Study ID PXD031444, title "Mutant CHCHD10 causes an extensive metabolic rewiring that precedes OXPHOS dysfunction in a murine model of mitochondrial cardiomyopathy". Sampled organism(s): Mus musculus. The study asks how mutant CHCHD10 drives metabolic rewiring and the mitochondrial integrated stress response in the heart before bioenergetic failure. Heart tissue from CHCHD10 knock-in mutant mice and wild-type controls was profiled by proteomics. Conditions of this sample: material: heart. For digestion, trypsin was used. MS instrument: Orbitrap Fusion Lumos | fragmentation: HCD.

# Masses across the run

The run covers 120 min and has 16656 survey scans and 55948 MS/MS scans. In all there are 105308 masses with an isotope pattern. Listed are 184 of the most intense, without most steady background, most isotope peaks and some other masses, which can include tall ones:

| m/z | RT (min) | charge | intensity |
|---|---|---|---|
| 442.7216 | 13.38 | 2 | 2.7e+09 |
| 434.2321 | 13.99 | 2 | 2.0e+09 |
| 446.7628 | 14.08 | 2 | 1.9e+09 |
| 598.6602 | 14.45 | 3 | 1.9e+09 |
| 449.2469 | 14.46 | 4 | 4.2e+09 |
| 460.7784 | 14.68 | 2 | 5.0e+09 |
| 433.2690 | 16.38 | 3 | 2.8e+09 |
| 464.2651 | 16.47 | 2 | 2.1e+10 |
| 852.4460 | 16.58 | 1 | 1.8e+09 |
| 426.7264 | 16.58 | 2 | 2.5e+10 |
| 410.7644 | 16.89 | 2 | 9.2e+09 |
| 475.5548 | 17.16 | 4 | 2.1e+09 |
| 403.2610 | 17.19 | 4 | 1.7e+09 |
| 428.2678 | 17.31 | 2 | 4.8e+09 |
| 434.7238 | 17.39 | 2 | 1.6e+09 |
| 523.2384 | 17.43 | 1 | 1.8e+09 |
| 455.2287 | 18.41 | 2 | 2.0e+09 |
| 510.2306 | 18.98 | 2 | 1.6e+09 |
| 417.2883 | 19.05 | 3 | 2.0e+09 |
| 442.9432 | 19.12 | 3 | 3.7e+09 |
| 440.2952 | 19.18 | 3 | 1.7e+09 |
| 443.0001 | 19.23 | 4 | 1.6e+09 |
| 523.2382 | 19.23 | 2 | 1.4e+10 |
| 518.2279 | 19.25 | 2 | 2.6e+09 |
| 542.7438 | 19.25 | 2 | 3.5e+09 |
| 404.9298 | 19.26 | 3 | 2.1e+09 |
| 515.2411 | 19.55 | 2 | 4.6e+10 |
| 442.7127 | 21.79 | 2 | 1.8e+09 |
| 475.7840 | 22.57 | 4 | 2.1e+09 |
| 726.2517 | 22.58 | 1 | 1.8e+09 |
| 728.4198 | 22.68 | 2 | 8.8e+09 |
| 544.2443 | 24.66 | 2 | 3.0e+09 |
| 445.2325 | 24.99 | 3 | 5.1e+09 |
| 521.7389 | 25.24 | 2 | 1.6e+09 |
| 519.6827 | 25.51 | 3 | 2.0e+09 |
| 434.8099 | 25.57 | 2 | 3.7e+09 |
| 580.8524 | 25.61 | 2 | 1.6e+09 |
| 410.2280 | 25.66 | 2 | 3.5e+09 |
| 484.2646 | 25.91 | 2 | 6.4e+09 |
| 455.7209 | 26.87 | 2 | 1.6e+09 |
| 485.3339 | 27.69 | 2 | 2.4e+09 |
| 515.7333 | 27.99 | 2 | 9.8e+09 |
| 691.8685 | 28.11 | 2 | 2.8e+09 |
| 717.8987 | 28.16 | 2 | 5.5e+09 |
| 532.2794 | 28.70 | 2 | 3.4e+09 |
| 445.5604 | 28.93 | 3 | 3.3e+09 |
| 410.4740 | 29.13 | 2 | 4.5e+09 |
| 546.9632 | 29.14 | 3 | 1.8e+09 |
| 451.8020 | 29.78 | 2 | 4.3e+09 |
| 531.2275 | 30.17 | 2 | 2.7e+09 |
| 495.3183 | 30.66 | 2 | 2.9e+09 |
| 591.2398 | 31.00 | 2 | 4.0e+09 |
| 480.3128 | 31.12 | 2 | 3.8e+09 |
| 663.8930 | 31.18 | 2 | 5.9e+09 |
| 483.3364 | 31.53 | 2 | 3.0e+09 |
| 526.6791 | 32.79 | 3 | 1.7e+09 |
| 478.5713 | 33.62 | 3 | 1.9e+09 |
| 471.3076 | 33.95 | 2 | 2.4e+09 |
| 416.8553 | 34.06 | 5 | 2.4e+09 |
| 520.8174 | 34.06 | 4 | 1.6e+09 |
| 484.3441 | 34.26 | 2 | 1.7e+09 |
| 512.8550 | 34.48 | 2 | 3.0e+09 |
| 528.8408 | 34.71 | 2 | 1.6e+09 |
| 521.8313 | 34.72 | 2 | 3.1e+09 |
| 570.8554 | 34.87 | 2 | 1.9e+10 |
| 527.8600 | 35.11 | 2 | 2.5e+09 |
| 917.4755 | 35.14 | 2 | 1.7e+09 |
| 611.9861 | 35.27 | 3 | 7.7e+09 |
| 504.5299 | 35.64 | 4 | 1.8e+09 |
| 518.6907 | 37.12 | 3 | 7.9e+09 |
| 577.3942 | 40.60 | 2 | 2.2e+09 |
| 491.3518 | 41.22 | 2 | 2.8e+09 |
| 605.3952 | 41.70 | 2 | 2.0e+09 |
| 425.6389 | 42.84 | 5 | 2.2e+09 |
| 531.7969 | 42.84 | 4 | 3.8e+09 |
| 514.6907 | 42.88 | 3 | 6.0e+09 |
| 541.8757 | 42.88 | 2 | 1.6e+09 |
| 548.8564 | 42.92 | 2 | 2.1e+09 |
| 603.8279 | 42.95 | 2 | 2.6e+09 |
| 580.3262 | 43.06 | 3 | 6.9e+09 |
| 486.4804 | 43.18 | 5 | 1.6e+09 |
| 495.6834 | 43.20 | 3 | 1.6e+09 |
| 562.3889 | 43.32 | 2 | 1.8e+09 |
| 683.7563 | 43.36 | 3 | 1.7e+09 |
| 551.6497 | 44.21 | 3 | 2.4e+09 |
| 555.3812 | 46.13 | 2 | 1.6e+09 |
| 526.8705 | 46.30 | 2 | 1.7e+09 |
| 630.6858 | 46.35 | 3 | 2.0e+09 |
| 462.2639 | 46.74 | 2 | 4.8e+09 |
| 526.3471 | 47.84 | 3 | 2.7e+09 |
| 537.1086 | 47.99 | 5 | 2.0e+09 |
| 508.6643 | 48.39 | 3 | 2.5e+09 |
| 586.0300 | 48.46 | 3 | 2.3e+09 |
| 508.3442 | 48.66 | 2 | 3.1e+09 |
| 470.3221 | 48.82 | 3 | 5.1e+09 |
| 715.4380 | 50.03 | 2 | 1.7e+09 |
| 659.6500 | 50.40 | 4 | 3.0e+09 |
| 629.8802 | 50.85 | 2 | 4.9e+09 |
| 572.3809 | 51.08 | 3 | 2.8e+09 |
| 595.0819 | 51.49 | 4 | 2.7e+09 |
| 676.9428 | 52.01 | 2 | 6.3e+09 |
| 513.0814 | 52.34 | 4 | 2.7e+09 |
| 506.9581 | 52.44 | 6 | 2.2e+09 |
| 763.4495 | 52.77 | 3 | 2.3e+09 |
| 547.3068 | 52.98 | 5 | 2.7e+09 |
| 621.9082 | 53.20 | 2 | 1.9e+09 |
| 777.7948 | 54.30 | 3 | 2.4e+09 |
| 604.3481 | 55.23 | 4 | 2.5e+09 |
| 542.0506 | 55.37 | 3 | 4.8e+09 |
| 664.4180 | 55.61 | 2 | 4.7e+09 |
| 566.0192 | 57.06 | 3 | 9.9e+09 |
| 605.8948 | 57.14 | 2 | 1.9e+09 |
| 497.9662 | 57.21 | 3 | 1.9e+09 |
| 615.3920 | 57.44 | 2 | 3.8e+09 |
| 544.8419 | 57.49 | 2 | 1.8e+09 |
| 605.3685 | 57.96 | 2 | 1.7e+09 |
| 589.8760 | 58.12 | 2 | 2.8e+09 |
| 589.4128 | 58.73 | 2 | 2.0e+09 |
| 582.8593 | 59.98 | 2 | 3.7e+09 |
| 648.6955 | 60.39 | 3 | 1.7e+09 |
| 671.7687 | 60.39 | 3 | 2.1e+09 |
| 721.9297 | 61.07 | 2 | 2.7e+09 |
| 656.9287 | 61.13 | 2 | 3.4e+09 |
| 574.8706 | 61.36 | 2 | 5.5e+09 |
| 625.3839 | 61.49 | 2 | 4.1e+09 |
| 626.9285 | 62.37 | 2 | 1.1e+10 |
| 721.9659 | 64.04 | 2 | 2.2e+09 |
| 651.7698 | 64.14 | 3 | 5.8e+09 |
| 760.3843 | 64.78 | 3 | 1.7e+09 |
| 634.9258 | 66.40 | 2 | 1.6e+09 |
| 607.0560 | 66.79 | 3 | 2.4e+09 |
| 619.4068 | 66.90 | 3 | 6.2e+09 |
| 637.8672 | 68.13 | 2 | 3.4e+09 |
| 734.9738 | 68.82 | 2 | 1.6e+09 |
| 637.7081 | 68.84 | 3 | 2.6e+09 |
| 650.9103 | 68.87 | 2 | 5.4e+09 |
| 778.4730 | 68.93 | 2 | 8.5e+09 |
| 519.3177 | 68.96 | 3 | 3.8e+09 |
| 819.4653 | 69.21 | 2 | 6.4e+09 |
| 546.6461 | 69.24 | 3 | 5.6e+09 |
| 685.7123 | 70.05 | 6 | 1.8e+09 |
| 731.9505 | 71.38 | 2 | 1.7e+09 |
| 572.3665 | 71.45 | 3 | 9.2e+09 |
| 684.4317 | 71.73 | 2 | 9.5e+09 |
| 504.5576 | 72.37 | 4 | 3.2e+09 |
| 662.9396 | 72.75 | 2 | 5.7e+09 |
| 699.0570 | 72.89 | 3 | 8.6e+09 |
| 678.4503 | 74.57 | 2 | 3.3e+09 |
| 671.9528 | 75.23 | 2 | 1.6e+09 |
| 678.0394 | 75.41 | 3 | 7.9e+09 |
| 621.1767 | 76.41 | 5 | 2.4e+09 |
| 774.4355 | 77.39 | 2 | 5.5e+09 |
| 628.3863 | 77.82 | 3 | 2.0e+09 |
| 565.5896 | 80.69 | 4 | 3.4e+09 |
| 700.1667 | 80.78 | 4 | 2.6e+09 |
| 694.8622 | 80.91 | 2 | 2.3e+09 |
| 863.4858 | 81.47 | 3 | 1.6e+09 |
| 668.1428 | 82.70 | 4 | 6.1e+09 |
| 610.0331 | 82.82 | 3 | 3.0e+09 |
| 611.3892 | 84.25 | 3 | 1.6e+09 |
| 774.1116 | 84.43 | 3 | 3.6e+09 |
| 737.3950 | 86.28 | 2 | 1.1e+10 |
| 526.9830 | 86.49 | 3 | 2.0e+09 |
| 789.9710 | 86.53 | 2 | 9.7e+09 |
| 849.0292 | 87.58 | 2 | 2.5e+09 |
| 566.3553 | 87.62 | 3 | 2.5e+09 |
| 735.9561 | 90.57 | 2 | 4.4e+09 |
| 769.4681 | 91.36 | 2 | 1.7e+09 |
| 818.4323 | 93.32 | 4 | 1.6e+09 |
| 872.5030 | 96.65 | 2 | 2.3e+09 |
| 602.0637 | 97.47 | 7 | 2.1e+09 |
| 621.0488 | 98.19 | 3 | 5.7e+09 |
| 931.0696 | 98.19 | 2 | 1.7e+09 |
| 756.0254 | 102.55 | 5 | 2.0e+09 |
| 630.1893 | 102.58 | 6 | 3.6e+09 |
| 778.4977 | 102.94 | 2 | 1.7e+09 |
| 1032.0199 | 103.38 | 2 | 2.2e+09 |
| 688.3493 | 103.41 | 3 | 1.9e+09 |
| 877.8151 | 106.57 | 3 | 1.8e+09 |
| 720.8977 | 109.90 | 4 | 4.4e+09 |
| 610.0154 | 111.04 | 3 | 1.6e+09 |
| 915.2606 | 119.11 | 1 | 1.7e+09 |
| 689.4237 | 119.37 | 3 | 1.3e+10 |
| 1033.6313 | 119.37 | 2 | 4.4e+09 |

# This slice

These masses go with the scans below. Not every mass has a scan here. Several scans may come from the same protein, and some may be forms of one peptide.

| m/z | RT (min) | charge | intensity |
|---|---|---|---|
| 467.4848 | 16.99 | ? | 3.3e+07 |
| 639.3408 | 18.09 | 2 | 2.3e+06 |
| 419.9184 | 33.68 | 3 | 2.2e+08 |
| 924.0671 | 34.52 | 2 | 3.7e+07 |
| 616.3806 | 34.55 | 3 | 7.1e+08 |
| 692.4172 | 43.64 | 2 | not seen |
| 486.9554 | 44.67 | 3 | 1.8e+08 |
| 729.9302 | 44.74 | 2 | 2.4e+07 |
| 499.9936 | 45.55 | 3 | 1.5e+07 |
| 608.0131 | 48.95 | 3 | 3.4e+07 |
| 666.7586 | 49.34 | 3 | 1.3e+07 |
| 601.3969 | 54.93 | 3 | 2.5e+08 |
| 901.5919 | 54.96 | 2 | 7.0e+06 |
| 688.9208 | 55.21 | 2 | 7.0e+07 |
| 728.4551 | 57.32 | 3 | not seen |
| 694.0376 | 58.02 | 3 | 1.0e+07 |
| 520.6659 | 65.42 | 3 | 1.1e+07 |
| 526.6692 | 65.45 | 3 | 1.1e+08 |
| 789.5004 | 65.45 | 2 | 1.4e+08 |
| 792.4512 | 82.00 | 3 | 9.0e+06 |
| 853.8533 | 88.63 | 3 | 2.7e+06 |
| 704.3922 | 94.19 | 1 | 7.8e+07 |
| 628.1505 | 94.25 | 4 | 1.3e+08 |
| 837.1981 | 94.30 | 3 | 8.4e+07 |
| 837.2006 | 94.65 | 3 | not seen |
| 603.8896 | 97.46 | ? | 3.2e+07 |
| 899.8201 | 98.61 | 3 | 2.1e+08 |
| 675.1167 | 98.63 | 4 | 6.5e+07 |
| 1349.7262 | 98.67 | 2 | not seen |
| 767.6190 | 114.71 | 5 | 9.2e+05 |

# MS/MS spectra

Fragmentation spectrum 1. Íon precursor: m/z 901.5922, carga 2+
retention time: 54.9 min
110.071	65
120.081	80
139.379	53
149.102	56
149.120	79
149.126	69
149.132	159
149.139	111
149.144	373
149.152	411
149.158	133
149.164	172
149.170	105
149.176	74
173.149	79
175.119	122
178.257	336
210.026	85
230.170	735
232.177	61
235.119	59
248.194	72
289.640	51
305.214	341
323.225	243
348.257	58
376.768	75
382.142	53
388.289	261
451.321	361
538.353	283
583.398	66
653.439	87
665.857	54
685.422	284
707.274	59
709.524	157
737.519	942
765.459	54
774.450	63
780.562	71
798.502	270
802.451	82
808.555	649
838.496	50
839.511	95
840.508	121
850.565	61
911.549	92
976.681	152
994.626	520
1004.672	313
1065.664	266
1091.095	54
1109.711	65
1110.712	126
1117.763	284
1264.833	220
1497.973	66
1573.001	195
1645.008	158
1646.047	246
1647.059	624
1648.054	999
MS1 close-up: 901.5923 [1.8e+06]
Ranked matches:
1) (+304.21)-K(+304.21)APVLFSK(+304.21) | 99%
Source protein: NAD(P) transhydrogenase, mitochondrial (Nnt, Q61941)
Fragment assignments: b1 737.519 | b2 808.555 | y6 994.626 | y1 451.321 | whole tag 305.214 | b4 1004.672 | b5 1117.763 | y3 685.422 | y2 538.353 | y4 798.502 | y7 1065.664 | b6 1264.833 | a1 709.524 | a4 976.681 | immonium F 120.081 | a2 780.562

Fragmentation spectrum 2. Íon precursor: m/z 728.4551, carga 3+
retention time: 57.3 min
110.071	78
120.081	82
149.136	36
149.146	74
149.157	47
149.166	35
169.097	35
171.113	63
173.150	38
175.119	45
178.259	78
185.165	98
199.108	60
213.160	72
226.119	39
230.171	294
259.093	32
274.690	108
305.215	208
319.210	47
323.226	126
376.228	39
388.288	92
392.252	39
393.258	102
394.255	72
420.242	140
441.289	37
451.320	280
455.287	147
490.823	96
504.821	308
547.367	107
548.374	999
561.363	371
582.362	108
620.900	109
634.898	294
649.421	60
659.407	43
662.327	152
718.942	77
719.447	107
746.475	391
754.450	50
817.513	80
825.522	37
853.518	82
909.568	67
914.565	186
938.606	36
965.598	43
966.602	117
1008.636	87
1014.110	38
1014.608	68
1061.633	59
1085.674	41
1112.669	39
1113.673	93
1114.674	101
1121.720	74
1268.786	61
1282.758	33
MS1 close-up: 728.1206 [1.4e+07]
Ranked matches:
1) (+304.21)-DGK(+304.21)VIFPAPTPK(+304.21) selected as M+1 | 99%
Source protein: NAD(P) transhydrogenase, mitochondrial (Nnt, Q61941)
Fragment assignments: y2 548.374 | y4 746.475 | b5++ 561.363 | b4++ 504.821 | b6++ 634.898 | y1 451.320 | whole tag 305.215 | y6 914.565 | b3++ 455.287 | b1 420.242 | y2++ 274.690 | b8++ M+1 719.447 | internal VI-CO 185.165 | b4 1008.636 | immonium F 120.081 | y5 817.513 | b8++ 718.942 | b5 1121.720 | internal VI 213.160 | b3 909.568 | internal PT-CO 171.113 | b6 1268.786 | y3 649.421 | internal PT 199.108 | y7 1061.633 | internal PA 169.097

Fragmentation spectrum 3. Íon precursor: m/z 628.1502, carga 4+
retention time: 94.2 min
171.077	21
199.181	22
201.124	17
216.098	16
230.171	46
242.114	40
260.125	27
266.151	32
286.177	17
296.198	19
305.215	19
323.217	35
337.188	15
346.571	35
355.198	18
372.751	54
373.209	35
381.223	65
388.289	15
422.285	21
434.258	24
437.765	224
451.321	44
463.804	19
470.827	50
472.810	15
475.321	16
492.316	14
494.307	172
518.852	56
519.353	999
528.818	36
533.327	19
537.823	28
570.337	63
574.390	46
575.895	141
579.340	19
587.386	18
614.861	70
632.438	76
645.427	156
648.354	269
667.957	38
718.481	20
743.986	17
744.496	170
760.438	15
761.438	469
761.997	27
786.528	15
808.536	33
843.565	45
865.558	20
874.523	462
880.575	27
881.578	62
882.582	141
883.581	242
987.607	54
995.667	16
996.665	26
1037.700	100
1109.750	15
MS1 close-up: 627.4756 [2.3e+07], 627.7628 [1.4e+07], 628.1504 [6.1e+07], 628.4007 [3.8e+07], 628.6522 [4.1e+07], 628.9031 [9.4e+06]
Ranked matches:
1) (+304.21)-EVDILISTALIPGK(+304.21)K(+304.21) | 99%
Source protein: NAD(P) transhydrogenase, mitochondrial (Nnt, Q61941)
Fragment assignments: y4++ 519.353 | b4 761.438 | b5 874.523 | b3 648.354 | y5++ 575.895 | y4 1037.700 | y6++ 632.438 | b6 987.607 | y3++ 470.827 | y1 451.321 | internal STA-H2O 242.114 | y7++ 667.957 | internal ISTA 373.209 | y4+++ 346.571 | y9++ 761.997 | internal STA 260.125 | b1 434.258 | y8++ 718.481 | whole tag 305.215 | b2 533.327 | internal PGK(+304.21) 587.386 | internal TAL 286.177 | internal IS 201.124

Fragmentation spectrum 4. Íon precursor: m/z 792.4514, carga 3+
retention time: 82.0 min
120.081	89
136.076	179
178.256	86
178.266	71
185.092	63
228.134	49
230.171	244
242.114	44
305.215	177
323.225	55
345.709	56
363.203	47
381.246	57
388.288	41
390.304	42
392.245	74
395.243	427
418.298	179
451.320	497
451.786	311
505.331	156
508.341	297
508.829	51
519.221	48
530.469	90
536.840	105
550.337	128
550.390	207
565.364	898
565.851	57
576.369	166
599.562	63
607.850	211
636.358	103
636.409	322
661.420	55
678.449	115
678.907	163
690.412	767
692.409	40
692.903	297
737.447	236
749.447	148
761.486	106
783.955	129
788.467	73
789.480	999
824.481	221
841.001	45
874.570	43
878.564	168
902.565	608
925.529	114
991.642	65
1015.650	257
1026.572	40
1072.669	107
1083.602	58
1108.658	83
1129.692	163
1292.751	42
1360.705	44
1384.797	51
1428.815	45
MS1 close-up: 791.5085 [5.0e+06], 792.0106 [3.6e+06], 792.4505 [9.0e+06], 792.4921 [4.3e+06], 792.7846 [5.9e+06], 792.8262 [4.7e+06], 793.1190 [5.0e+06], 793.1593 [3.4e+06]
Ranked matches:
1) (+304.21)-SLANVILGGYGTTSTAGGK(+304.21) | 99%
Source protein: NAD(P) transhydrogenase, mitochondrial (Nnt, Q61941)
Fragment assignments: b5 789.480 | y3 565.364 | b4 690.412 | b6 902.565 | y1 451.320 | y2 508.341 | b7 1015.650 | y5 737.447 | y6 824.481 | immonium Y 136.076 | whole tag 305.215 | b3 576.369 | b9 1129.692 | b2 505.331 | y7 925.529 | b8 1072.669 | a5 761.486 | b1 392.245 | y9 1083.602 | internal LGG 228.134 | y12 1360.705 | a6 874.570 | b10 1292.751 | y8 1026.572

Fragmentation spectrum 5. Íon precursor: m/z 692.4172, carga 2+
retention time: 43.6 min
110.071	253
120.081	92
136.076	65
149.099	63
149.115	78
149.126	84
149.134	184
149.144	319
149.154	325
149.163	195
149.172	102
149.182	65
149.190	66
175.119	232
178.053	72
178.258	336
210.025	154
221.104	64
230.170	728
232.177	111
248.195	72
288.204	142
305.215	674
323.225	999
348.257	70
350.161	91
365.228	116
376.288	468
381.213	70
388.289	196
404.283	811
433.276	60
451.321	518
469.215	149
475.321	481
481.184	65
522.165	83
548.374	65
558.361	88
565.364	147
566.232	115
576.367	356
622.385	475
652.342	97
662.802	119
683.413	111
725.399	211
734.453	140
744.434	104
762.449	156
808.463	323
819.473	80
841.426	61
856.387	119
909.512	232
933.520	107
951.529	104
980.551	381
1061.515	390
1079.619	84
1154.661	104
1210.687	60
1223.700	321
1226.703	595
Ranked matches:
1) (+304.21)-VATWGNK(+304.21) | 99%
Source protein: Glutathione S-transferase Mu 4 (Gstm4, Q8R5I6)
Fragment assignments: b1 404.283 | whole tag 305.215 | y1 451.321 | b2 475.321 | y3 622.385 | a1 376.288 | y6 980.551 | b3 576.367 | y4 808.463 | y5 909.512 | b4 762.449 | y2 565.364 | a4 734.453 | p-H2O++ 683.413 | b6 933.520 | b4-H2O 744.434 | b3-H2O 558.361 | b5 819.473 | a3 548.374

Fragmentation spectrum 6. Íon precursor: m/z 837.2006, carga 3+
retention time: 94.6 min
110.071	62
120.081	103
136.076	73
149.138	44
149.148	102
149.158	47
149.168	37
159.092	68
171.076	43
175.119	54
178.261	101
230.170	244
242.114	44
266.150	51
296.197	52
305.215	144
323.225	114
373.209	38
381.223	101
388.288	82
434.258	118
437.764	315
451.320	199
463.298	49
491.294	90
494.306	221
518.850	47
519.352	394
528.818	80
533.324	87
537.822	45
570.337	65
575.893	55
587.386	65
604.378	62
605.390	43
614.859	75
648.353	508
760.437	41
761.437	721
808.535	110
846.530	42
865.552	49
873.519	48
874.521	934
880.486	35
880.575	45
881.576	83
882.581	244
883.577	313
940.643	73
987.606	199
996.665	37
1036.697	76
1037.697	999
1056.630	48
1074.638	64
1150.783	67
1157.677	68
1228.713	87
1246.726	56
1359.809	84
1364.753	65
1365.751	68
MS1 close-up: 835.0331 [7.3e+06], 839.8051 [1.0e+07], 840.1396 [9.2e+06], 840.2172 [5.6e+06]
Same neutral mass as scan 3, at another charge and at about the same time. Recurring here: that scan's b3, b4, b5, b6, y1, y4, y4++ and y5++.
Ranked matches:
1) (+304.21)-EVDILISTALIPGK(+304.21)K(+304.21) | 99%
Source protein: NAD(P) transhydrogenase, mitochondrial (Nnt, Q61941)
Fragment assignments: y4 1037.697 | b5 874.521 | b4 761.437 | b3 648.353 | y4++ 519.352 | y1 451.320 | b6 987.606 | whole tag 305.215 | b1 434.258 | b9-H2O 1228.713 | b2 533.324 | b10 1359.809 | y3 940.643 | b8-H2O 1157.677 | y5 1150.783 | internal PGK(+304.21) 587.386 | b7 1074.638 | b9 1246.726 | y5++ 575.893 | b7-H2O 1056.630 | a5 846.530 | internal ISTA 373.209

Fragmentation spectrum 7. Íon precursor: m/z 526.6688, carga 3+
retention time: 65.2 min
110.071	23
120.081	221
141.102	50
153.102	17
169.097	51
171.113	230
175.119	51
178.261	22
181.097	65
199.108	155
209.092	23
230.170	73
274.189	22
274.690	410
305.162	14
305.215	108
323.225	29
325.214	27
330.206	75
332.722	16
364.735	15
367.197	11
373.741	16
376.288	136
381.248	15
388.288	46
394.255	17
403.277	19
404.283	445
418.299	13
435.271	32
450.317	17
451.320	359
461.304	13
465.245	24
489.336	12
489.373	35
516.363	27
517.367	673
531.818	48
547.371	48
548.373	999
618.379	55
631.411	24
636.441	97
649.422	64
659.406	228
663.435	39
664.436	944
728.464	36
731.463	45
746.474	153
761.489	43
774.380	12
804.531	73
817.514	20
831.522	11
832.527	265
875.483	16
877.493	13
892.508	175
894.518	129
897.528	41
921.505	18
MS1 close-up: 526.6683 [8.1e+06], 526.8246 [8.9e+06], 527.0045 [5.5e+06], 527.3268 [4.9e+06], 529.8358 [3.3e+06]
Ranked matches:
1) (+304.21)-VIFPAPTPK(+304.21) | 99%
Source protein: NAD(P) transhydrogenase, mitochondrial (Nnt, Q61941)
Fragment assignments: y2 548.373 | b3 664.436 | b2 517.367 | b1 404.283 | y2++ 274.690 | y1 451.320 | b5 832.527 | internal PT-CO 171.113 | immonium F 120.081 | internal PT 199.108 | y4 746.474 | a1 376.288 | whole tag 305.215 | a3 636.441 | a5 804.531 | internal PT-H2O 181.097 | y3 649.422 | internal PA 169.097 | internal PA-CO 141.102 | b4 761.489 | y4-H2O 728.464 | a2 489.373 | y3++ 325.214 | y3-H2O 631.411 | y5 817.514 | y4++ 373.741 | y4-H2O++ 364.735 | internal PAPT 367.197

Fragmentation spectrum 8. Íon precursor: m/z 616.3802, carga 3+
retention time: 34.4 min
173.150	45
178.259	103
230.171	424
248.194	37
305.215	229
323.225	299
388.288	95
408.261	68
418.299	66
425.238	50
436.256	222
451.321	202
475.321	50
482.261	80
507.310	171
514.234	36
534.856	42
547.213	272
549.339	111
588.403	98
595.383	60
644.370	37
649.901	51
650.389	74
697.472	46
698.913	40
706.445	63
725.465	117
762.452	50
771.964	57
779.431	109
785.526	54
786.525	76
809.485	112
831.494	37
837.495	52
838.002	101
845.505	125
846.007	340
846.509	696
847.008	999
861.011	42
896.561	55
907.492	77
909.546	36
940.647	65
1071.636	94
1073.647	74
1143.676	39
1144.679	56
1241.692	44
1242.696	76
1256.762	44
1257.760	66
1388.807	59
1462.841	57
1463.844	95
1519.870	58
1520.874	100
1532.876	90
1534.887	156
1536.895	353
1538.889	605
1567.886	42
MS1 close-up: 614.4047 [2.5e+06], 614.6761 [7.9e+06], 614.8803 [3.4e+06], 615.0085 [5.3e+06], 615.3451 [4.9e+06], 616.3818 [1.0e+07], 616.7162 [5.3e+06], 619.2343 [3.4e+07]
Ranked matches:
1) (+304.21)-MLTEQGK(+304.21)K(+304.21) | 90%
Source protein: NAD(P) transhydrogenase, mitochondrial (Nnt, Q61941)
Fragment assignments: whole tag 305.215 | b1 436.256 | y1 451.321 | b2 549.339 | b4 779.431 | b5 907.492 | b3 650.389 | a1 408.261 | y3 940.647 | y7++ 706.445 | y6++ 649.901 | y4++ 534.856 | b7++ 698.913

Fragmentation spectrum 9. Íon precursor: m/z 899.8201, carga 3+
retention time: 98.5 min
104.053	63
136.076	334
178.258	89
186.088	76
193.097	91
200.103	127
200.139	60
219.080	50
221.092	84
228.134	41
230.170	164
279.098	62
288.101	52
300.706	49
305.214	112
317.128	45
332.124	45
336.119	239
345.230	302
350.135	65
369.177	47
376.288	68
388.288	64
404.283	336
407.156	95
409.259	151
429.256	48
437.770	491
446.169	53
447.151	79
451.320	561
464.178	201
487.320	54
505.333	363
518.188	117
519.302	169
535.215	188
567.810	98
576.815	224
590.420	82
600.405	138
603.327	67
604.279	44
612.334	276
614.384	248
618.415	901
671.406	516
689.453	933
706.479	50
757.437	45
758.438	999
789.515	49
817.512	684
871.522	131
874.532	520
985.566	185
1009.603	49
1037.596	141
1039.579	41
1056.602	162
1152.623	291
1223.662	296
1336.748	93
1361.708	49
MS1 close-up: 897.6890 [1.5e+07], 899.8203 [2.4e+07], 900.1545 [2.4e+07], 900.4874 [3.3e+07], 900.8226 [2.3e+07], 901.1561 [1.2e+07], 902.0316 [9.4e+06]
Ranked matches:
1) (+304.21)-VTIAQGYDALSSMANISGYK(+304.21) | 99%
Source protein: NAD(P) transhydrogenase, mitochondrial (Nnt, Q61941)
Fragment assignments: y4 758.438 | b4 689.453 | b3 618.415 | b5 817.512 | y1 451.320 | b6 874.532 | y3 671.406 | b2 505.333 | b1 404.283 | immonium Y 136.076 | b9 1223.662 | b8 1152.623 | y2 614.384 | internal GYD 336.119 | internal QGYD 464.178 | y6 985.566 | y7 1056.602 | b7 1037.596 | b3-H2O 600.405 | y5 871.522 | internal AQ 200.103 | whole tag 305.214 | internal GYDA 407.156 | b10 1336.748 | internal GY-CO 193.097 | internal GY 221.092 | a3 590.420 | internal QG 186.088 | a1 376.288 | internal YDA 350.135 | immonium M 104.053 | internal YD 279.098 | internal NI-CO 200.139 | b2-H2O 487.320 | internal SM 219.080 | y10 1361.708 | a7 1009.603 | a5 789.515 | internal MAN 317.128 | y7-NH3 1039.579 | internal NI 228.134

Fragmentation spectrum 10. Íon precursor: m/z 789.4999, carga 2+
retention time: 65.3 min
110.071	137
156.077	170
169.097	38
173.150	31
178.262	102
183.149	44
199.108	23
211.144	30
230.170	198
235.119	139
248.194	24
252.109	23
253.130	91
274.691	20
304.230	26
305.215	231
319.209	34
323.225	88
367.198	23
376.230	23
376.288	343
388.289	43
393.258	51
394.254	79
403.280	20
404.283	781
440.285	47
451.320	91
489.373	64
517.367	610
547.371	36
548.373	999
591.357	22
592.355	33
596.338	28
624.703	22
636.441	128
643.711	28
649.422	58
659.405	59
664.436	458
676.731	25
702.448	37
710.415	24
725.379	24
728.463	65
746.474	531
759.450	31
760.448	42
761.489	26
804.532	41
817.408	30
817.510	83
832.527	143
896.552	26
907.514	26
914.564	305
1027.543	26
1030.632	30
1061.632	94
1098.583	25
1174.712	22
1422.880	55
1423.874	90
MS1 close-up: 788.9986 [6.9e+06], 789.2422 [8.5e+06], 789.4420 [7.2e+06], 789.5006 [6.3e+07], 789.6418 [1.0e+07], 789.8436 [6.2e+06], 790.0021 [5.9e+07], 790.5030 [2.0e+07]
The same neutral mass as scan 7, at another charge and at about the same time. Shared peaks include scan 7's b3, b4, b5, y1, y2, y3, y4 and y5.
Ranked matches:
1) (+304.21)-VIFPAPTPK(+304.21) | 99%
Source protein: NAD(P) transhydrogenase, mitochondrial (Nnt, Q61941)
Fragment assignments: y2 548.373 | b1 404.283 | b2 517.367 | y4 746.474 | b3 664.436 | a1 376.288 | y6 914.564 | whole tag 305.215 | b5 832.527 | a3 636.441 | y7 1061.632 | y1 451.320 | y5 817.510 | y4-H2O 728.463 | a2 489.373 | y3 649.422 | a5 804.532 | internal PA 169.097 | b7 1030.632 | b4 761.489 | y6-H2O 896.552 | internal PAPT 367.198 | internal PT 199.108 | y8 1174.712

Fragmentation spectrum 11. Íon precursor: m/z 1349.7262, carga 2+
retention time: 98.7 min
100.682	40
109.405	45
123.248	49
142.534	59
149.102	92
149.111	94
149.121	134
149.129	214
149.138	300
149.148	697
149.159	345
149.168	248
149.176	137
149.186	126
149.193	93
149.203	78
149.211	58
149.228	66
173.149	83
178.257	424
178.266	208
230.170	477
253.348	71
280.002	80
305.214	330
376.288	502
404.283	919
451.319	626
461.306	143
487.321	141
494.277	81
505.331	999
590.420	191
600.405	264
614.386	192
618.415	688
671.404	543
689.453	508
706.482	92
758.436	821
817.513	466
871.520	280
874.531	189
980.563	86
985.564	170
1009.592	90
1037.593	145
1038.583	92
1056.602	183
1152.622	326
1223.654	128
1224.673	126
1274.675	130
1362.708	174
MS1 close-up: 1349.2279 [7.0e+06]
Ranked matches:
1) (+304.21)-VTIAQGYDALSSMANISGYK(+304.21) selected as M+1 | 99%
Source protein: NAD(P) transhydrogenase, mitochondrial (Nnt, Q61941)
Fragment assignments: b2 505.331 | b1 404.283 | y4 758.436 | b3 618.415 | y1 451.319 | y3 671.404 | b4 689.453 | a1 376.288 | b5 817.513 | whole tag 305.214 | b8 1152.622 | y5 871.520 | b3-H2O 600.405 | y2 614.386 | a3 590.420 | b6 874.531 | y7 1056.602 | y6 985.564 | b7 1037.593 | b2-H2O 487.321 | y9 1274.675 | b9 1223.654 | y7-H2O 1038.583

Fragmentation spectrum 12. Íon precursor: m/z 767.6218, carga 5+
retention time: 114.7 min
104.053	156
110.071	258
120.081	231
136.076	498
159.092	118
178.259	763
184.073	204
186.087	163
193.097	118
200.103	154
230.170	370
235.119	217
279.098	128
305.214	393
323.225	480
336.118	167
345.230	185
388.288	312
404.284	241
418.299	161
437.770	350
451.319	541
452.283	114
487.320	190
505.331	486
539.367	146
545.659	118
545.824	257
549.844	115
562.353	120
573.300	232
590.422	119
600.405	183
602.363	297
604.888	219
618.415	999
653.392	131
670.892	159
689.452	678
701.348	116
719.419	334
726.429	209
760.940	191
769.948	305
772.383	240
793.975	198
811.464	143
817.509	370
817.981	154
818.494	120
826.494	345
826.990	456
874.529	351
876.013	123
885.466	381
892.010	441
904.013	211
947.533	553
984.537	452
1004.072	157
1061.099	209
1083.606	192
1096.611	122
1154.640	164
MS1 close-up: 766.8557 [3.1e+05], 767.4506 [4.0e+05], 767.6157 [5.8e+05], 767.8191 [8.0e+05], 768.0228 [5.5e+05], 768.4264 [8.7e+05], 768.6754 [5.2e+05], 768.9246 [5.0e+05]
Ranked matches:
1) (+304.21)-VTIAQGYDALSSMANISGYK(+304.21)AVVLAANHFGR selected as M+1 | 99%
Source protein: NAD(P) transhydrogenase, mitochondrial (Nnt, Q61941)
Fragment assignments: b3 618.415 | b4 689.452 | y15++ 947.533 | immonium Y 136.076 | b2 505.331 | y9 984.537 | whole tag 305.214 | y8 885.466 | b5 817.509 | b6 874.529 | immonium H 110.071 | b1 404.284 | y7 772.383 | immonium F 120.081 | y14++ 904.013 | y17++ 1061.099 | y12++ 793.975 | y10 1083.606 | b2-H2O 487.320 | b3-H2O 600.405 | internal GYD 336.118 | y11 1154.640 | internal QG 186.087 | y16++ 1004.072 | immonium M 104.053 | internal AQ 200.103 | internal GYK(+304.21) 653.392 | internal YD 279.098 | y18++ 1096.611 | a3 590.422 | y6 701.348

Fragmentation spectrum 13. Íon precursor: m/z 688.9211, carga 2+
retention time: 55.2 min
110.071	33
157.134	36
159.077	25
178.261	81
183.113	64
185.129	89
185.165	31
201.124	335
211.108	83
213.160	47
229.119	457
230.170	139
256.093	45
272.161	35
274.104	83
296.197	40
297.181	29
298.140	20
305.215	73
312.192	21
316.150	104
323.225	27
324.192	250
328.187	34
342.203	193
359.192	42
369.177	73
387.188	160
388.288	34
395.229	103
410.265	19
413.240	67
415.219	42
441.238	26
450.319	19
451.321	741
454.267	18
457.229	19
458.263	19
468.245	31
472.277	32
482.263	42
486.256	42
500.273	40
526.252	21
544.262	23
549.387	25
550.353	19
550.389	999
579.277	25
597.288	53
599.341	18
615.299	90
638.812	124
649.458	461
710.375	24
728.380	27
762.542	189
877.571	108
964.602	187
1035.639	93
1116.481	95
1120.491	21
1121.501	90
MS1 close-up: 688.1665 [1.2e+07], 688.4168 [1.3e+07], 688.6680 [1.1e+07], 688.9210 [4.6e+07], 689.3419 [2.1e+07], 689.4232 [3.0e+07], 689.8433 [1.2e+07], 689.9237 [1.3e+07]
Ranked matches:
1) EVLASDLVVK(+304.21) | 99%
Source protein: NAD(P) transhydrogenase, mitochondrial (Nnt, Q61941)
Fragment assignments: y2 550.389 | y1 451.321 | y3 649.458 | b2 229.119 | a2 201.124 | b3-H2O 324.192 | b3 342.203 | y4 762.542 | y6 964.602 | internal LASD 387.188 | y5 877.571 | internal SDL 316.150 | b4-H2O 395.229 | y7 1035.639 | b6 615.299 | internal LA 185.129 | internal ASD 274.104 | b2-H2O 211.108 | whole tag 305.215 | b4 413.240 | b6-H2O 597.288 | internal VL 213.160 | internal ASD-H2O 256.093 | b5-H2O 482.263 | internal SDLV 415.219 | b5 500.273 | internal LA-CO 157.134 | internal LAS 272.161 | internal DLV 328.187 | a5 472.277 | internal VL-CO 185.165 | b7 728.380 | internal AS 159.077 | b7-H2O 710.375 | internal SDL-H2O 298.140

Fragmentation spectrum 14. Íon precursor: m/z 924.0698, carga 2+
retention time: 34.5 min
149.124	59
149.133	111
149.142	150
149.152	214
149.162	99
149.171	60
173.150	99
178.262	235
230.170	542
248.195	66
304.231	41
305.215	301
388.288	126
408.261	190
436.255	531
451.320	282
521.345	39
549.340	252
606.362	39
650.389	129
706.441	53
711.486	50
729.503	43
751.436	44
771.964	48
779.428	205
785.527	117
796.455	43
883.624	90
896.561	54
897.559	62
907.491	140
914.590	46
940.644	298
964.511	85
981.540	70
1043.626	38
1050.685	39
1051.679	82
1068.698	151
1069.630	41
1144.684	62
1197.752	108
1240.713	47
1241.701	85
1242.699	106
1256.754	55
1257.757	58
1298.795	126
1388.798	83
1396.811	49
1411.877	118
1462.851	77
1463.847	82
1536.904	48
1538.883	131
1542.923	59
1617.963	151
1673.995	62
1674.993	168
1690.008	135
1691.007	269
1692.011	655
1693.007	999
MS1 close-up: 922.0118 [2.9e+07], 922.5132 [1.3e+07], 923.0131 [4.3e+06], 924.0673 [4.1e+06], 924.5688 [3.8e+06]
Same neutral mass as scan 8, in a different charge state and at about the same time. The peaks in common include scan 8's b1, b2, b3, b4, b5, y1, y3 and y7++.
Ranked matches:
1) (+304.21)-MLTEQGK(+304.21)K(+304.21) | 99%
Source protein: NAD(P) transhydrogenase, mitochondrial (Nnt, Q61941)
Fragment assignments: b1 436.255 | whole tag 305.215 | y3 940.644 | y1 451.320 | b2 549.340 | b4 779.428 | a1 408.261 | y4 1068.698 | b5 907.491 | b3 650.389 | y6 1298.795 | y7 1411.877 | y5 1197.752 | y2 883.624 | b6 964.511 | y4-NH3 1051.679 | y7++ 706.441 | b7 1396.811 | a4 751.436 | a2 521.345

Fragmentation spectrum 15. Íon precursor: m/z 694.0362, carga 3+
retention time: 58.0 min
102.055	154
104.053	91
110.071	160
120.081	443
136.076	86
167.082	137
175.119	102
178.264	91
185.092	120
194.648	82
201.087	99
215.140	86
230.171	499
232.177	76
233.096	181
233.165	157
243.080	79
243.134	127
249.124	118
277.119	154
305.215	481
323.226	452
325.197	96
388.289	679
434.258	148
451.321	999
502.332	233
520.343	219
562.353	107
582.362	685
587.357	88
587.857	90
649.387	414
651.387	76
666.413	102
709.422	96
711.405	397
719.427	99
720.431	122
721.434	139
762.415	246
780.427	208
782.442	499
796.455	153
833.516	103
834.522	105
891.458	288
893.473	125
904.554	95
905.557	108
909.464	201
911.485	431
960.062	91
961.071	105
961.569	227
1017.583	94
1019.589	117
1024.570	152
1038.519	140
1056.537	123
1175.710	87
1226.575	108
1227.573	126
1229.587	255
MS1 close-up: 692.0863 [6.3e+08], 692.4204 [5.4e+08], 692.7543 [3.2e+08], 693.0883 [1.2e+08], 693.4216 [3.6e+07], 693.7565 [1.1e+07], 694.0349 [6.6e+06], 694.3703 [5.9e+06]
Ranked matches:
1) EMSK(+304.21)EFIEAEMK(+304.21) | 99%
Source protein: NAD(P) transhydrogenase, mitochondrial (Nnt, Q61941)
Fragment assignments: y1 451.321 | y2 582.362 | y4 782.442 | whole tag 305.215 | immonium F 120.081 | y5 911.485 | internal SK(+304.21)E 649.387 | y3 711.405 | b5-H2O 891.458 | b4-H2O 762.415 | internal SK(+304.21)-H2O 502.332 | internal SK(+304.21) 520.343 | b4 780.427 | b5 909.464 | a2 233.096 | a1 102.055 | internal EF 277.119 | internal SK(+304.21)EF 796.455 | y6 1024.570 | b6-H2O 1038.519 | internal IE 243.134 | y5-H2O 893.473 | b6 1056.537 | internal EF-CO 249.124 | internal K(+304.21)E 562.353 | internal EA 201.087 | internal K(+304.21)EF 709.422 | immonium M 104.053 | internal IE-CO 215.140 | b2-H2O 243.080 | internal MSK(+304.21) 651.387

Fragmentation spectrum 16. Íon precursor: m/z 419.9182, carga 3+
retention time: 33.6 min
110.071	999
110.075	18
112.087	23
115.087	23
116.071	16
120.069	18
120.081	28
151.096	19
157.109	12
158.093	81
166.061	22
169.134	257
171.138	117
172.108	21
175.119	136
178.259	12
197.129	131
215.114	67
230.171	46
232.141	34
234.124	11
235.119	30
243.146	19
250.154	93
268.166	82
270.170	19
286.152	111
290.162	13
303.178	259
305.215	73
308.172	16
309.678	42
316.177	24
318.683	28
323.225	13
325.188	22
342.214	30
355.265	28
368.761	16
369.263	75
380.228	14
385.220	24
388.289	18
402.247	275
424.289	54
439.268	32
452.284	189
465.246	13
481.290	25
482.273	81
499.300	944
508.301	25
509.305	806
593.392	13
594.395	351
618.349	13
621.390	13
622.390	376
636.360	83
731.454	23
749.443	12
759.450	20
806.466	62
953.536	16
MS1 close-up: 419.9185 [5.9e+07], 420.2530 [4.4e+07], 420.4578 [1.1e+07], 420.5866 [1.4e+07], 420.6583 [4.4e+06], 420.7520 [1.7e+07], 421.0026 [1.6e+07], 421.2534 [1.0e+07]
Ranked matches:
1) (+304.21)-FGIHPVAGR | 99%
Source protein: NAD(P) transhydrogenase, mitochondrial (Nnt, Q61941)
Fragment assignments: immonium H 110.071 | y5 499.300 | b2 509.305 | b3 622.390 | a3 594.395 | y4 402.247 | y3 303.178 | internal PV-CO 169.134 | b1 452.284 | y1 175.119 | internal PV 197.129 | y3-NH3 286.152 | y5++ 250.154 | y6 636.360 | internal PVA 268.166 | y1-NH3 158.093 | y5-NH3 482.273 | whole tag 305.215 | y2-NH3 215.114 | y8 806.466 | a1 424.289 | y2 232.141 | internal HP 235.119 | y6++ 318.683 | immonium F 120.081 | y4-NH3 385.220 | immonium R-NH3 112.087 | a4 731.454 | internal PVAG 325.188 | b4 759.450 | internal GIH 308.172 | b4++ 380.228 | y1-H2O 157.109 | y7 749.443

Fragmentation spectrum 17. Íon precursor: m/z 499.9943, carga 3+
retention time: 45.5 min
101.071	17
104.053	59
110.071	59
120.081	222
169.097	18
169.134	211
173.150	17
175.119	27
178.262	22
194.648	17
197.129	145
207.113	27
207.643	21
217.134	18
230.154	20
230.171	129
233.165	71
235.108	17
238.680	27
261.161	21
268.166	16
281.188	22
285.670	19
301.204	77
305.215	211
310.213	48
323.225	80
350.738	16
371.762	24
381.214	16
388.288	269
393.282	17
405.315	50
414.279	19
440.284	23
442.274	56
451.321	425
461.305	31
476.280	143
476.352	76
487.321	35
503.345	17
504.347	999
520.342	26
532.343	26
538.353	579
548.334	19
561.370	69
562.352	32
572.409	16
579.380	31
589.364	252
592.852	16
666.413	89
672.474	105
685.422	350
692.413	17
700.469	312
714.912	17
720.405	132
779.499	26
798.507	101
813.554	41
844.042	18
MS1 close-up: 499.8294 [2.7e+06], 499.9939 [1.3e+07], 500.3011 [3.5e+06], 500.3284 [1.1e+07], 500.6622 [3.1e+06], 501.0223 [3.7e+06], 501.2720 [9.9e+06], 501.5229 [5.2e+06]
Against scan 1, the neutral mass is about 304.21 Da lighter. Shared peaks include scan 1's y1, y2, y3 and y4. Moved by the same mass: that scan's b2 to 504.347, b4 to 700.469, b5 to 813.554.
Ranked matches:
1) K(+304.21)APVLFSK(+304.21) | 70%
2) (+304.21)-KAPVLFSK(+304.21) | 20%
Source protein: NAD(P) transhydrogenase, mitochondrial (Nnt, Q61941)
Fragment assignments (best match): b2 504.347 | y2 538.353 | y1 451.321 | y3 685.422 | b4 700.469 | immonium F 120.081 | internal PV-CO 169.134 | whole tag 305.215 | internal PV 197.129 | a4 672.474 | y4 798.507 | b3++ 301.204 | a2 476.352 | internal LF-CO 233.165 | a1 405.315 | internal PVL 310.213 | b5 813.554 | b2-NH3 487.321 | internal FS-CO 207.113 | y2-H2O 520.342 | y5-H2O++ 440.284 | internal LF 261.161 | internal AP 169.097 | internal FS 235.108 | internal APV 268.166 | b4++ 350.738

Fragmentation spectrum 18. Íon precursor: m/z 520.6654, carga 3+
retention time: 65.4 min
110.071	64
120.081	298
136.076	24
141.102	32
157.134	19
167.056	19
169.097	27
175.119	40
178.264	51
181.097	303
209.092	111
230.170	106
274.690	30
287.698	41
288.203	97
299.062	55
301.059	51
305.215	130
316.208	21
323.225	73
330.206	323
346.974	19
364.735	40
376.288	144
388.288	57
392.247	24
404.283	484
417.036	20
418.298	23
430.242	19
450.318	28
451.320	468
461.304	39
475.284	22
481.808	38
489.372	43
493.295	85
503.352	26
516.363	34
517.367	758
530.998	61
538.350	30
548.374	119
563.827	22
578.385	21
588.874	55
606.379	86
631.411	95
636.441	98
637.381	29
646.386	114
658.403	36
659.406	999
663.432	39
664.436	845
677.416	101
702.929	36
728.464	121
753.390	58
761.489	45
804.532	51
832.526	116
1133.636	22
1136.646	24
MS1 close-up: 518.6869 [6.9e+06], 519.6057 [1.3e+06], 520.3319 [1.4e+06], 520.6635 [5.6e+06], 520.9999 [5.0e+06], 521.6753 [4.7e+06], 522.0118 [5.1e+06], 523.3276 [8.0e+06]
Against scan 7, the neutral mass is about 18.01 Da lighter. Recurring here: scan 7's b1, b2, b3, b4, b5, y1, y2 and y2++. Shifted by that mass, divided by the ion's charge: scan 7's y3 to 631.411, y3++ to 316.208, y4 to 728.464, y4++ to 364.735.
Ranked matches:
1) (+304.21)-VIFPAPT(-18.01)PK(+304.21) | 90%
Source protein: NAD(P) transhydrogenase, mitochondrial (Nnt, Q61941)
Fragment assignments: b3 664.436 | b2 517.367 | b1 404.283 | y1 451.320 | internal PT(-18.01) 181.097 | immonium F 120.081 | a1 376.288 | whole tag 305.215 | y4 728.464 | y2 548.374 | b5 832.526 | a3 636.441 | y3 631.411 | a5 804.532 | b4 761.489 | a2 489.372 | y4++ 364.735 | internal PA-CO 141.102 | y2++ 274.690 | internal PA 169.097 | y3++ 316.208

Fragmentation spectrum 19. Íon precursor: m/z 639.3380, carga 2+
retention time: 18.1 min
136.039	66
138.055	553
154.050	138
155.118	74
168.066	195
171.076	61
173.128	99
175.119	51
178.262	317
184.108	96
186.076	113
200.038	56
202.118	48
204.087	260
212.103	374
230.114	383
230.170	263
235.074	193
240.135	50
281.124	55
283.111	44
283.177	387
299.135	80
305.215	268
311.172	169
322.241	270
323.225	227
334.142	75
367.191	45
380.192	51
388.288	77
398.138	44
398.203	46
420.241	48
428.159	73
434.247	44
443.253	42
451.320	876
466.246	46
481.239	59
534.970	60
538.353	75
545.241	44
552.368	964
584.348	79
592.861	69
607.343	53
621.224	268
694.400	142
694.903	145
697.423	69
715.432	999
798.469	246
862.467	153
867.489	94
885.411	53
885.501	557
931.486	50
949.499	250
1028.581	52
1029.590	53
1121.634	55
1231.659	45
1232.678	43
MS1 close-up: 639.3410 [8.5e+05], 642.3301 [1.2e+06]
Ranked matches:
1) AGTVSM(+15.99)YTK(+304.21) | 99%
Source protein: NAD(P) transhydrogenase, mitochondrial (Nnt, Q61941)
Fragment assignments: y3 715.432 | y2 552.368 | y1 451.320 | y5-CH4SO 885.501 | b3 230.114 | b3-H2O 212.103 | whole tag 305.215 | y5 949.499 | y4-CH4SO 798.469 | internal SM(+15.99) 235.074 | b4-H2O 311.172 | y4 862.467 | internal VSM(+15.99) 334.142 | y3-H2O 697.423 | p-CH4SO++ 607.343 | y5-H2O 931.486 | a3 202.118 | y5-H2O++ 466.246 | b5-H2O 398.203 | internal SM(+15.99)Y 398.138 | b6-H2O 545.241

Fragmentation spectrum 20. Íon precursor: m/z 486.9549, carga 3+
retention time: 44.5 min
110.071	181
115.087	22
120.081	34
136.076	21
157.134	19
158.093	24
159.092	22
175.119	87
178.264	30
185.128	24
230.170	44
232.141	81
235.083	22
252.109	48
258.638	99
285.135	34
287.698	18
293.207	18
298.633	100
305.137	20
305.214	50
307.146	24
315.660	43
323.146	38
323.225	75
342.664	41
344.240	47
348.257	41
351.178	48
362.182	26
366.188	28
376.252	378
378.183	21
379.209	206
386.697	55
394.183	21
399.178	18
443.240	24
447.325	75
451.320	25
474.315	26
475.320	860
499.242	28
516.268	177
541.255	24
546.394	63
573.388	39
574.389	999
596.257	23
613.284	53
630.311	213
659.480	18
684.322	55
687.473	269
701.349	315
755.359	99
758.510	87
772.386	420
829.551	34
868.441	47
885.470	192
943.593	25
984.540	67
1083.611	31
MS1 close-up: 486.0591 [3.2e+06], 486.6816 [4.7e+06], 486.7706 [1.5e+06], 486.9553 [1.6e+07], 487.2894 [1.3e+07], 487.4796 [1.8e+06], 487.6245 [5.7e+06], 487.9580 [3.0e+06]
Ranked matches:
1) (+304.21)-AVVLAANHFGR | 99%
Source protein: NAD(P) transhydrogenase, mitochondrial (Nnt, Q61941)
Fragment assignments: b3 574.389 | b2 475.320 | y7 772.386 | b1 376.252 | y6 701.349 | b4 687.473 | y5 630.311 | y3 379.209 | y8 885.470 | immonium H 110.071 | y4 516.268 | y4++ 258.638 | y7-NH3 755.359 | b5 758.510 | y1 175.119 | y2 232.141 | a2 447.325 | y9 984.540 | a3 546.394 | y6-NH3 684.322 | y7++ 386.697 | y5-NH3 613.284 | whole tag 305.214 | internal NH 252.109 | y6++ 351.178 | y8-NH3 868.441 | y5++ 315.660 | a1 348.257 | y6-NH3++ 342.664 | internal ANH 323.146 | b6 829.551 | immonium F 120.081 | internal HF 285.135 | y10 1083.611 | y4-NH3 499.242 | y3-NH3 362.182 | b7 943.593 | internal LA 185.128 | y5-NH3++ 307.146 | y1-NH3 158.093 | y8++ 443.240 | internal AANH 394.183 | y7-NH3++ 378.183 | internal LA-CO 157.134 | internal NHF 399.178 | a4 659.480

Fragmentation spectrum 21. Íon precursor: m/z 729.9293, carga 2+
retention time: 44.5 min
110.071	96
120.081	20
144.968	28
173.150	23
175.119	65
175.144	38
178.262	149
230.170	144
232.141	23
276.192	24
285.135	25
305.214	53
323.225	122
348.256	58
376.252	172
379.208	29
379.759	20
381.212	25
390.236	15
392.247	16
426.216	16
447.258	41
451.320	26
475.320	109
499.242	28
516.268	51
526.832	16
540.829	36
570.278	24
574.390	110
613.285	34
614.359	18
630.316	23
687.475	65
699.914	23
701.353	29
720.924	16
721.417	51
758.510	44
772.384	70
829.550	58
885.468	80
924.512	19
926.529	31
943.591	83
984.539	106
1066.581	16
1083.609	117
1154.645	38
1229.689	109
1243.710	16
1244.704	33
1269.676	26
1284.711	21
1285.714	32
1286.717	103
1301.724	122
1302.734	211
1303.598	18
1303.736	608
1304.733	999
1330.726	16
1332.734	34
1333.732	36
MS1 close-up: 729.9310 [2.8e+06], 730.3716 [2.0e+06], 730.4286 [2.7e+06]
Same neutral mass as scan 20, at another charge and at about the same time. Shared peaks include scan 20's y3, y4, y5, y6, y7, y8, y9 and y10.
Ranked matches:
1) (+304.21)-AVVLAANHFGR | 99%
Source protein: NAD(P) transhydrogenase, mitochondrial (Nnt, Q61941)
Fragment assignments: b1 376.252 | y10 1083.609 | b3 574.390 | b2 475.320 | y9 984.539 | immonium H 110.071 | b7 943.591 | y8 885.468 | y7 772.384 | y1 175.119 | b4 687.475 | b6 829.550 | a1 348.256 | whole tag 305.214 | p-NH3++ 721.417 | y4 516.268 | b5 758.510 | b8++ 540.829 | y5-NH3 613.285 | y6 701.353 | y3 379.208 | y4-NH3 499.242 | y2 232.141 | y5 630.316 | immonium F 120.081 | b9++ 614.359 | p-H2O++ 720.924 | y10-NH3 1066.581

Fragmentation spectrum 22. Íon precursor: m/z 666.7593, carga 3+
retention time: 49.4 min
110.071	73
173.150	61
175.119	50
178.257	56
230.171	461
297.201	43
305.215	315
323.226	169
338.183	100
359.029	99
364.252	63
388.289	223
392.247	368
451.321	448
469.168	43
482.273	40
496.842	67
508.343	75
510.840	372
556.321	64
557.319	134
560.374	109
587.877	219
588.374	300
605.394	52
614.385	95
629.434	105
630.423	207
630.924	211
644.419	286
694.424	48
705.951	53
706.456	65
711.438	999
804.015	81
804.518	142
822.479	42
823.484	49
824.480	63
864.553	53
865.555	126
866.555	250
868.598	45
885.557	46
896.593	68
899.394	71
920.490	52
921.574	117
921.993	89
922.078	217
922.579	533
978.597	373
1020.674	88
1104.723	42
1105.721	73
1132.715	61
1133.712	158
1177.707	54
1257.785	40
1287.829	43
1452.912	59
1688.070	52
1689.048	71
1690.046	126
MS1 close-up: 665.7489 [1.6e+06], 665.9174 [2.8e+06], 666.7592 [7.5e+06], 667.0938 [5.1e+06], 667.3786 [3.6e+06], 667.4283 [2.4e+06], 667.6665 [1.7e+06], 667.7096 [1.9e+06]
Ranked matches:
1) (+304.21)-SPVK(+304.21)PGIPYK(+304.21) | 99%
Source protein: NAD(P) transhydrogenase, mitochondrial (Nnt, Q61941)
Fragment assignments: y3 711.438 | y1 451.321 | y6 978.597 | b4++ 510.840 | b1 392.247 | whole tag 305.215 | b3 588.374 | b7++ 644.419 | b6++ 587.877 | y9++ M+1 804.518 | a3 560.374 | internal PVK(+304.21) 629.434 | y2 614.385 | b4 1020.674 | y9++ 804.015 | internal PVK(+304.21)PGI 896.593 | y7++ M+1 706.456 | a1 364.252 | y7++ 705.951 | b7 1287.829

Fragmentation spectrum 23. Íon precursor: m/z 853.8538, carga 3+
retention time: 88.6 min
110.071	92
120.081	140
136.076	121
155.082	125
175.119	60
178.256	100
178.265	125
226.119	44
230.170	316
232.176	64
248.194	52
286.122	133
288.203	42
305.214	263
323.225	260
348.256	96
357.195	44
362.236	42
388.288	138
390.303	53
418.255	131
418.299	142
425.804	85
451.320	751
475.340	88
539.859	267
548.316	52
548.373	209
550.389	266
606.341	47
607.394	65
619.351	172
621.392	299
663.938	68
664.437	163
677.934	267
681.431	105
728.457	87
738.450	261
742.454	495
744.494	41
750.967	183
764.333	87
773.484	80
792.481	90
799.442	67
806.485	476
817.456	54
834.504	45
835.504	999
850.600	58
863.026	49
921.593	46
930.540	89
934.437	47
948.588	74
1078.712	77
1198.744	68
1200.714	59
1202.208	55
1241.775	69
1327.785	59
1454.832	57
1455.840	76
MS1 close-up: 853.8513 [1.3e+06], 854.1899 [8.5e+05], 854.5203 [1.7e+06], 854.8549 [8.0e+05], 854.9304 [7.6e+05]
Ranked matches:
1) (+304.21)-LK(+304.21)VEYLEQLPGMVK(+304.21) | 99%
Source protein: Glutathione S-transferase Mu 4 (Gstm4, Q8R5I6)
Fragment assignments: y5 835.504 | y1 451.320 | b7++ 742.454 | b8++ 806.485 | b5++ 621.392 | b6++ 677.934 | b4++ 539.859 | y2 550.389 | whole tag 305.214 | y4 738.450 | b1 418.299 | internal PGM 286.122 | y5++ 418.255 | internal PG 155.082 | immonium Y 136.076 | y3 681.431 | b3++ 475.340 | b2++ 425.804 | b4 1078.712 | y6 948.588 | b5 1241.775 | b2 850.600 | a1 390.303 | b9++ 863.026

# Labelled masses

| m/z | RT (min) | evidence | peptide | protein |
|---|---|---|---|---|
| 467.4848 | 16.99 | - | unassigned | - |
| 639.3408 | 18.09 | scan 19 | AGTVSM(+15.99)YTK(+304.21) | Nnt |
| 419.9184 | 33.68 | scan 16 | (+304.21)-FGIHPVAGR | Nnt |
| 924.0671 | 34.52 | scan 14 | (+304.21)-MLTEQGK(+304.21)K(+304.21) | Nnt |
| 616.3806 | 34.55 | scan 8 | (+304.21)-MLTEQGK(+304.21)K(+304.21) | Nnt |
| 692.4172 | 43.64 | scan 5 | (+304.21)-VATWGNK(+304.21) | Gstm4 |
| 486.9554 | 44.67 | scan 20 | (+304.21)-AVVLAANHFGR | Nnt |
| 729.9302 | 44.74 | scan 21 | (+304.21)-AVVLAANHFGR | Nnt |
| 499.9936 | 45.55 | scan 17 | K(+304.21)APVLFSK(+304.21) (site uncertain) | Nnt |
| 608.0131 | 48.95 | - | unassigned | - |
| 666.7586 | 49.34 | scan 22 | (+304.21)-SPVK(+304.21)PGIPYK(+304.21) | Nnt |
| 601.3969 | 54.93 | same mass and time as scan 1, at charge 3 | (+304.21)-K(+304.21)APVLFSK(+304.21) | Nnt |
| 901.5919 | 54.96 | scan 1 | (+304.21)-K(+304.21)APVLFSK(+304.21) | Nnt |
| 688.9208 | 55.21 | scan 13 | EVLASDLVVK(+304.21) | Nnt |
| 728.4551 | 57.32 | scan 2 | (+304.21)-DGK(+304.21)VIFPAPTPK(+304.21) selected as M+1 | Nnt |
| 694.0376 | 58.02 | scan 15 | EMSK(+304.21)EFIEAEMK(+304.21) | Nnt |
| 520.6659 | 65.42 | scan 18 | (+304.21)-VIFPAPT(-18.01)PK(+304.21) | Nnt |
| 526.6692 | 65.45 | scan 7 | (+304.21)-VIFPAPTPK(+304.21) | Nnt |
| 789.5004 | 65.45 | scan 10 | (+304.21)-VIFPAPTPK(+304.21) | Nnt |
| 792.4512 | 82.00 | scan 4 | (+304.21)-SLANVILGGYGTTSTAGGK(+304.21) | Nnt |
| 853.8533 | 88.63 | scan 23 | (+304.21)-LK(+304.21)VEYLEQLPGMVK(+304.21) | Gstm4 |
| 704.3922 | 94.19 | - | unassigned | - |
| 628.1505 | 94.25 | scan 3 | (+304.21)-EVDILISTALIPGK(+304.21)K(+304.21) | Nnt |
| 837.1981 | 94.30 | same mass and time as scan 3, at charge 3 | (+304.21)-EVDILISTALIPGK(+304.21)K(+304.21) | Nnt |
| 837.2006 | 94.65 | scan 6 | (+304.21)-EVDILISTALIPGK(+304.21)K(+304.21) | Nnt |
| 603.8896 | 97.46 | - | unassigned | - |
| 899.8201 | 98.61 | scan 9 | (+304.21)-VTIAQGYDALSSMANISGYK(+304.21) | Nnt |
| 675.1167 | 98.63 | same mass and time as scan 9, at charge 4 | (+304.21)-VTIAQGYDALSSMANISGYK(+304.21) | Nnt |
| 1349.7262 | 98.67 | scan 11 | (+304.21)-VTIAQGYDALSSMANISGYK(+304.21) selected as M+1 | Nnt |
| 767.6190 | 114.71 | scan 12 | (+304.21)-VTIAQGYDALSSMANISGYK(+304.21)AVVLAANHFGR selected as M+1 | Nnt |

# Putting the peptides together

- Scans 1, 2, 3, 4, 6, 7, 8, 9, 10, 11, 12, 13, 14, 15, 16, 17, 18, 19, 20, 21 and 22: 14 peptides of NAD(P) transhydrogenase, mitochondrial (Nnt, Q61941). These scans cover residues 46-55, 118-127, 183-213, 291-302, 310-331, 431-442, 463-471, 883-901, 950-957 and 960-968 of its 1086 residues.
- Scans 5 and 23: 2 peptides of Glutathione S-transferase Mu 4 (Gstm4, Q8R5I6). These scans cover residues 123-136 and 212-218 of its 218 residues.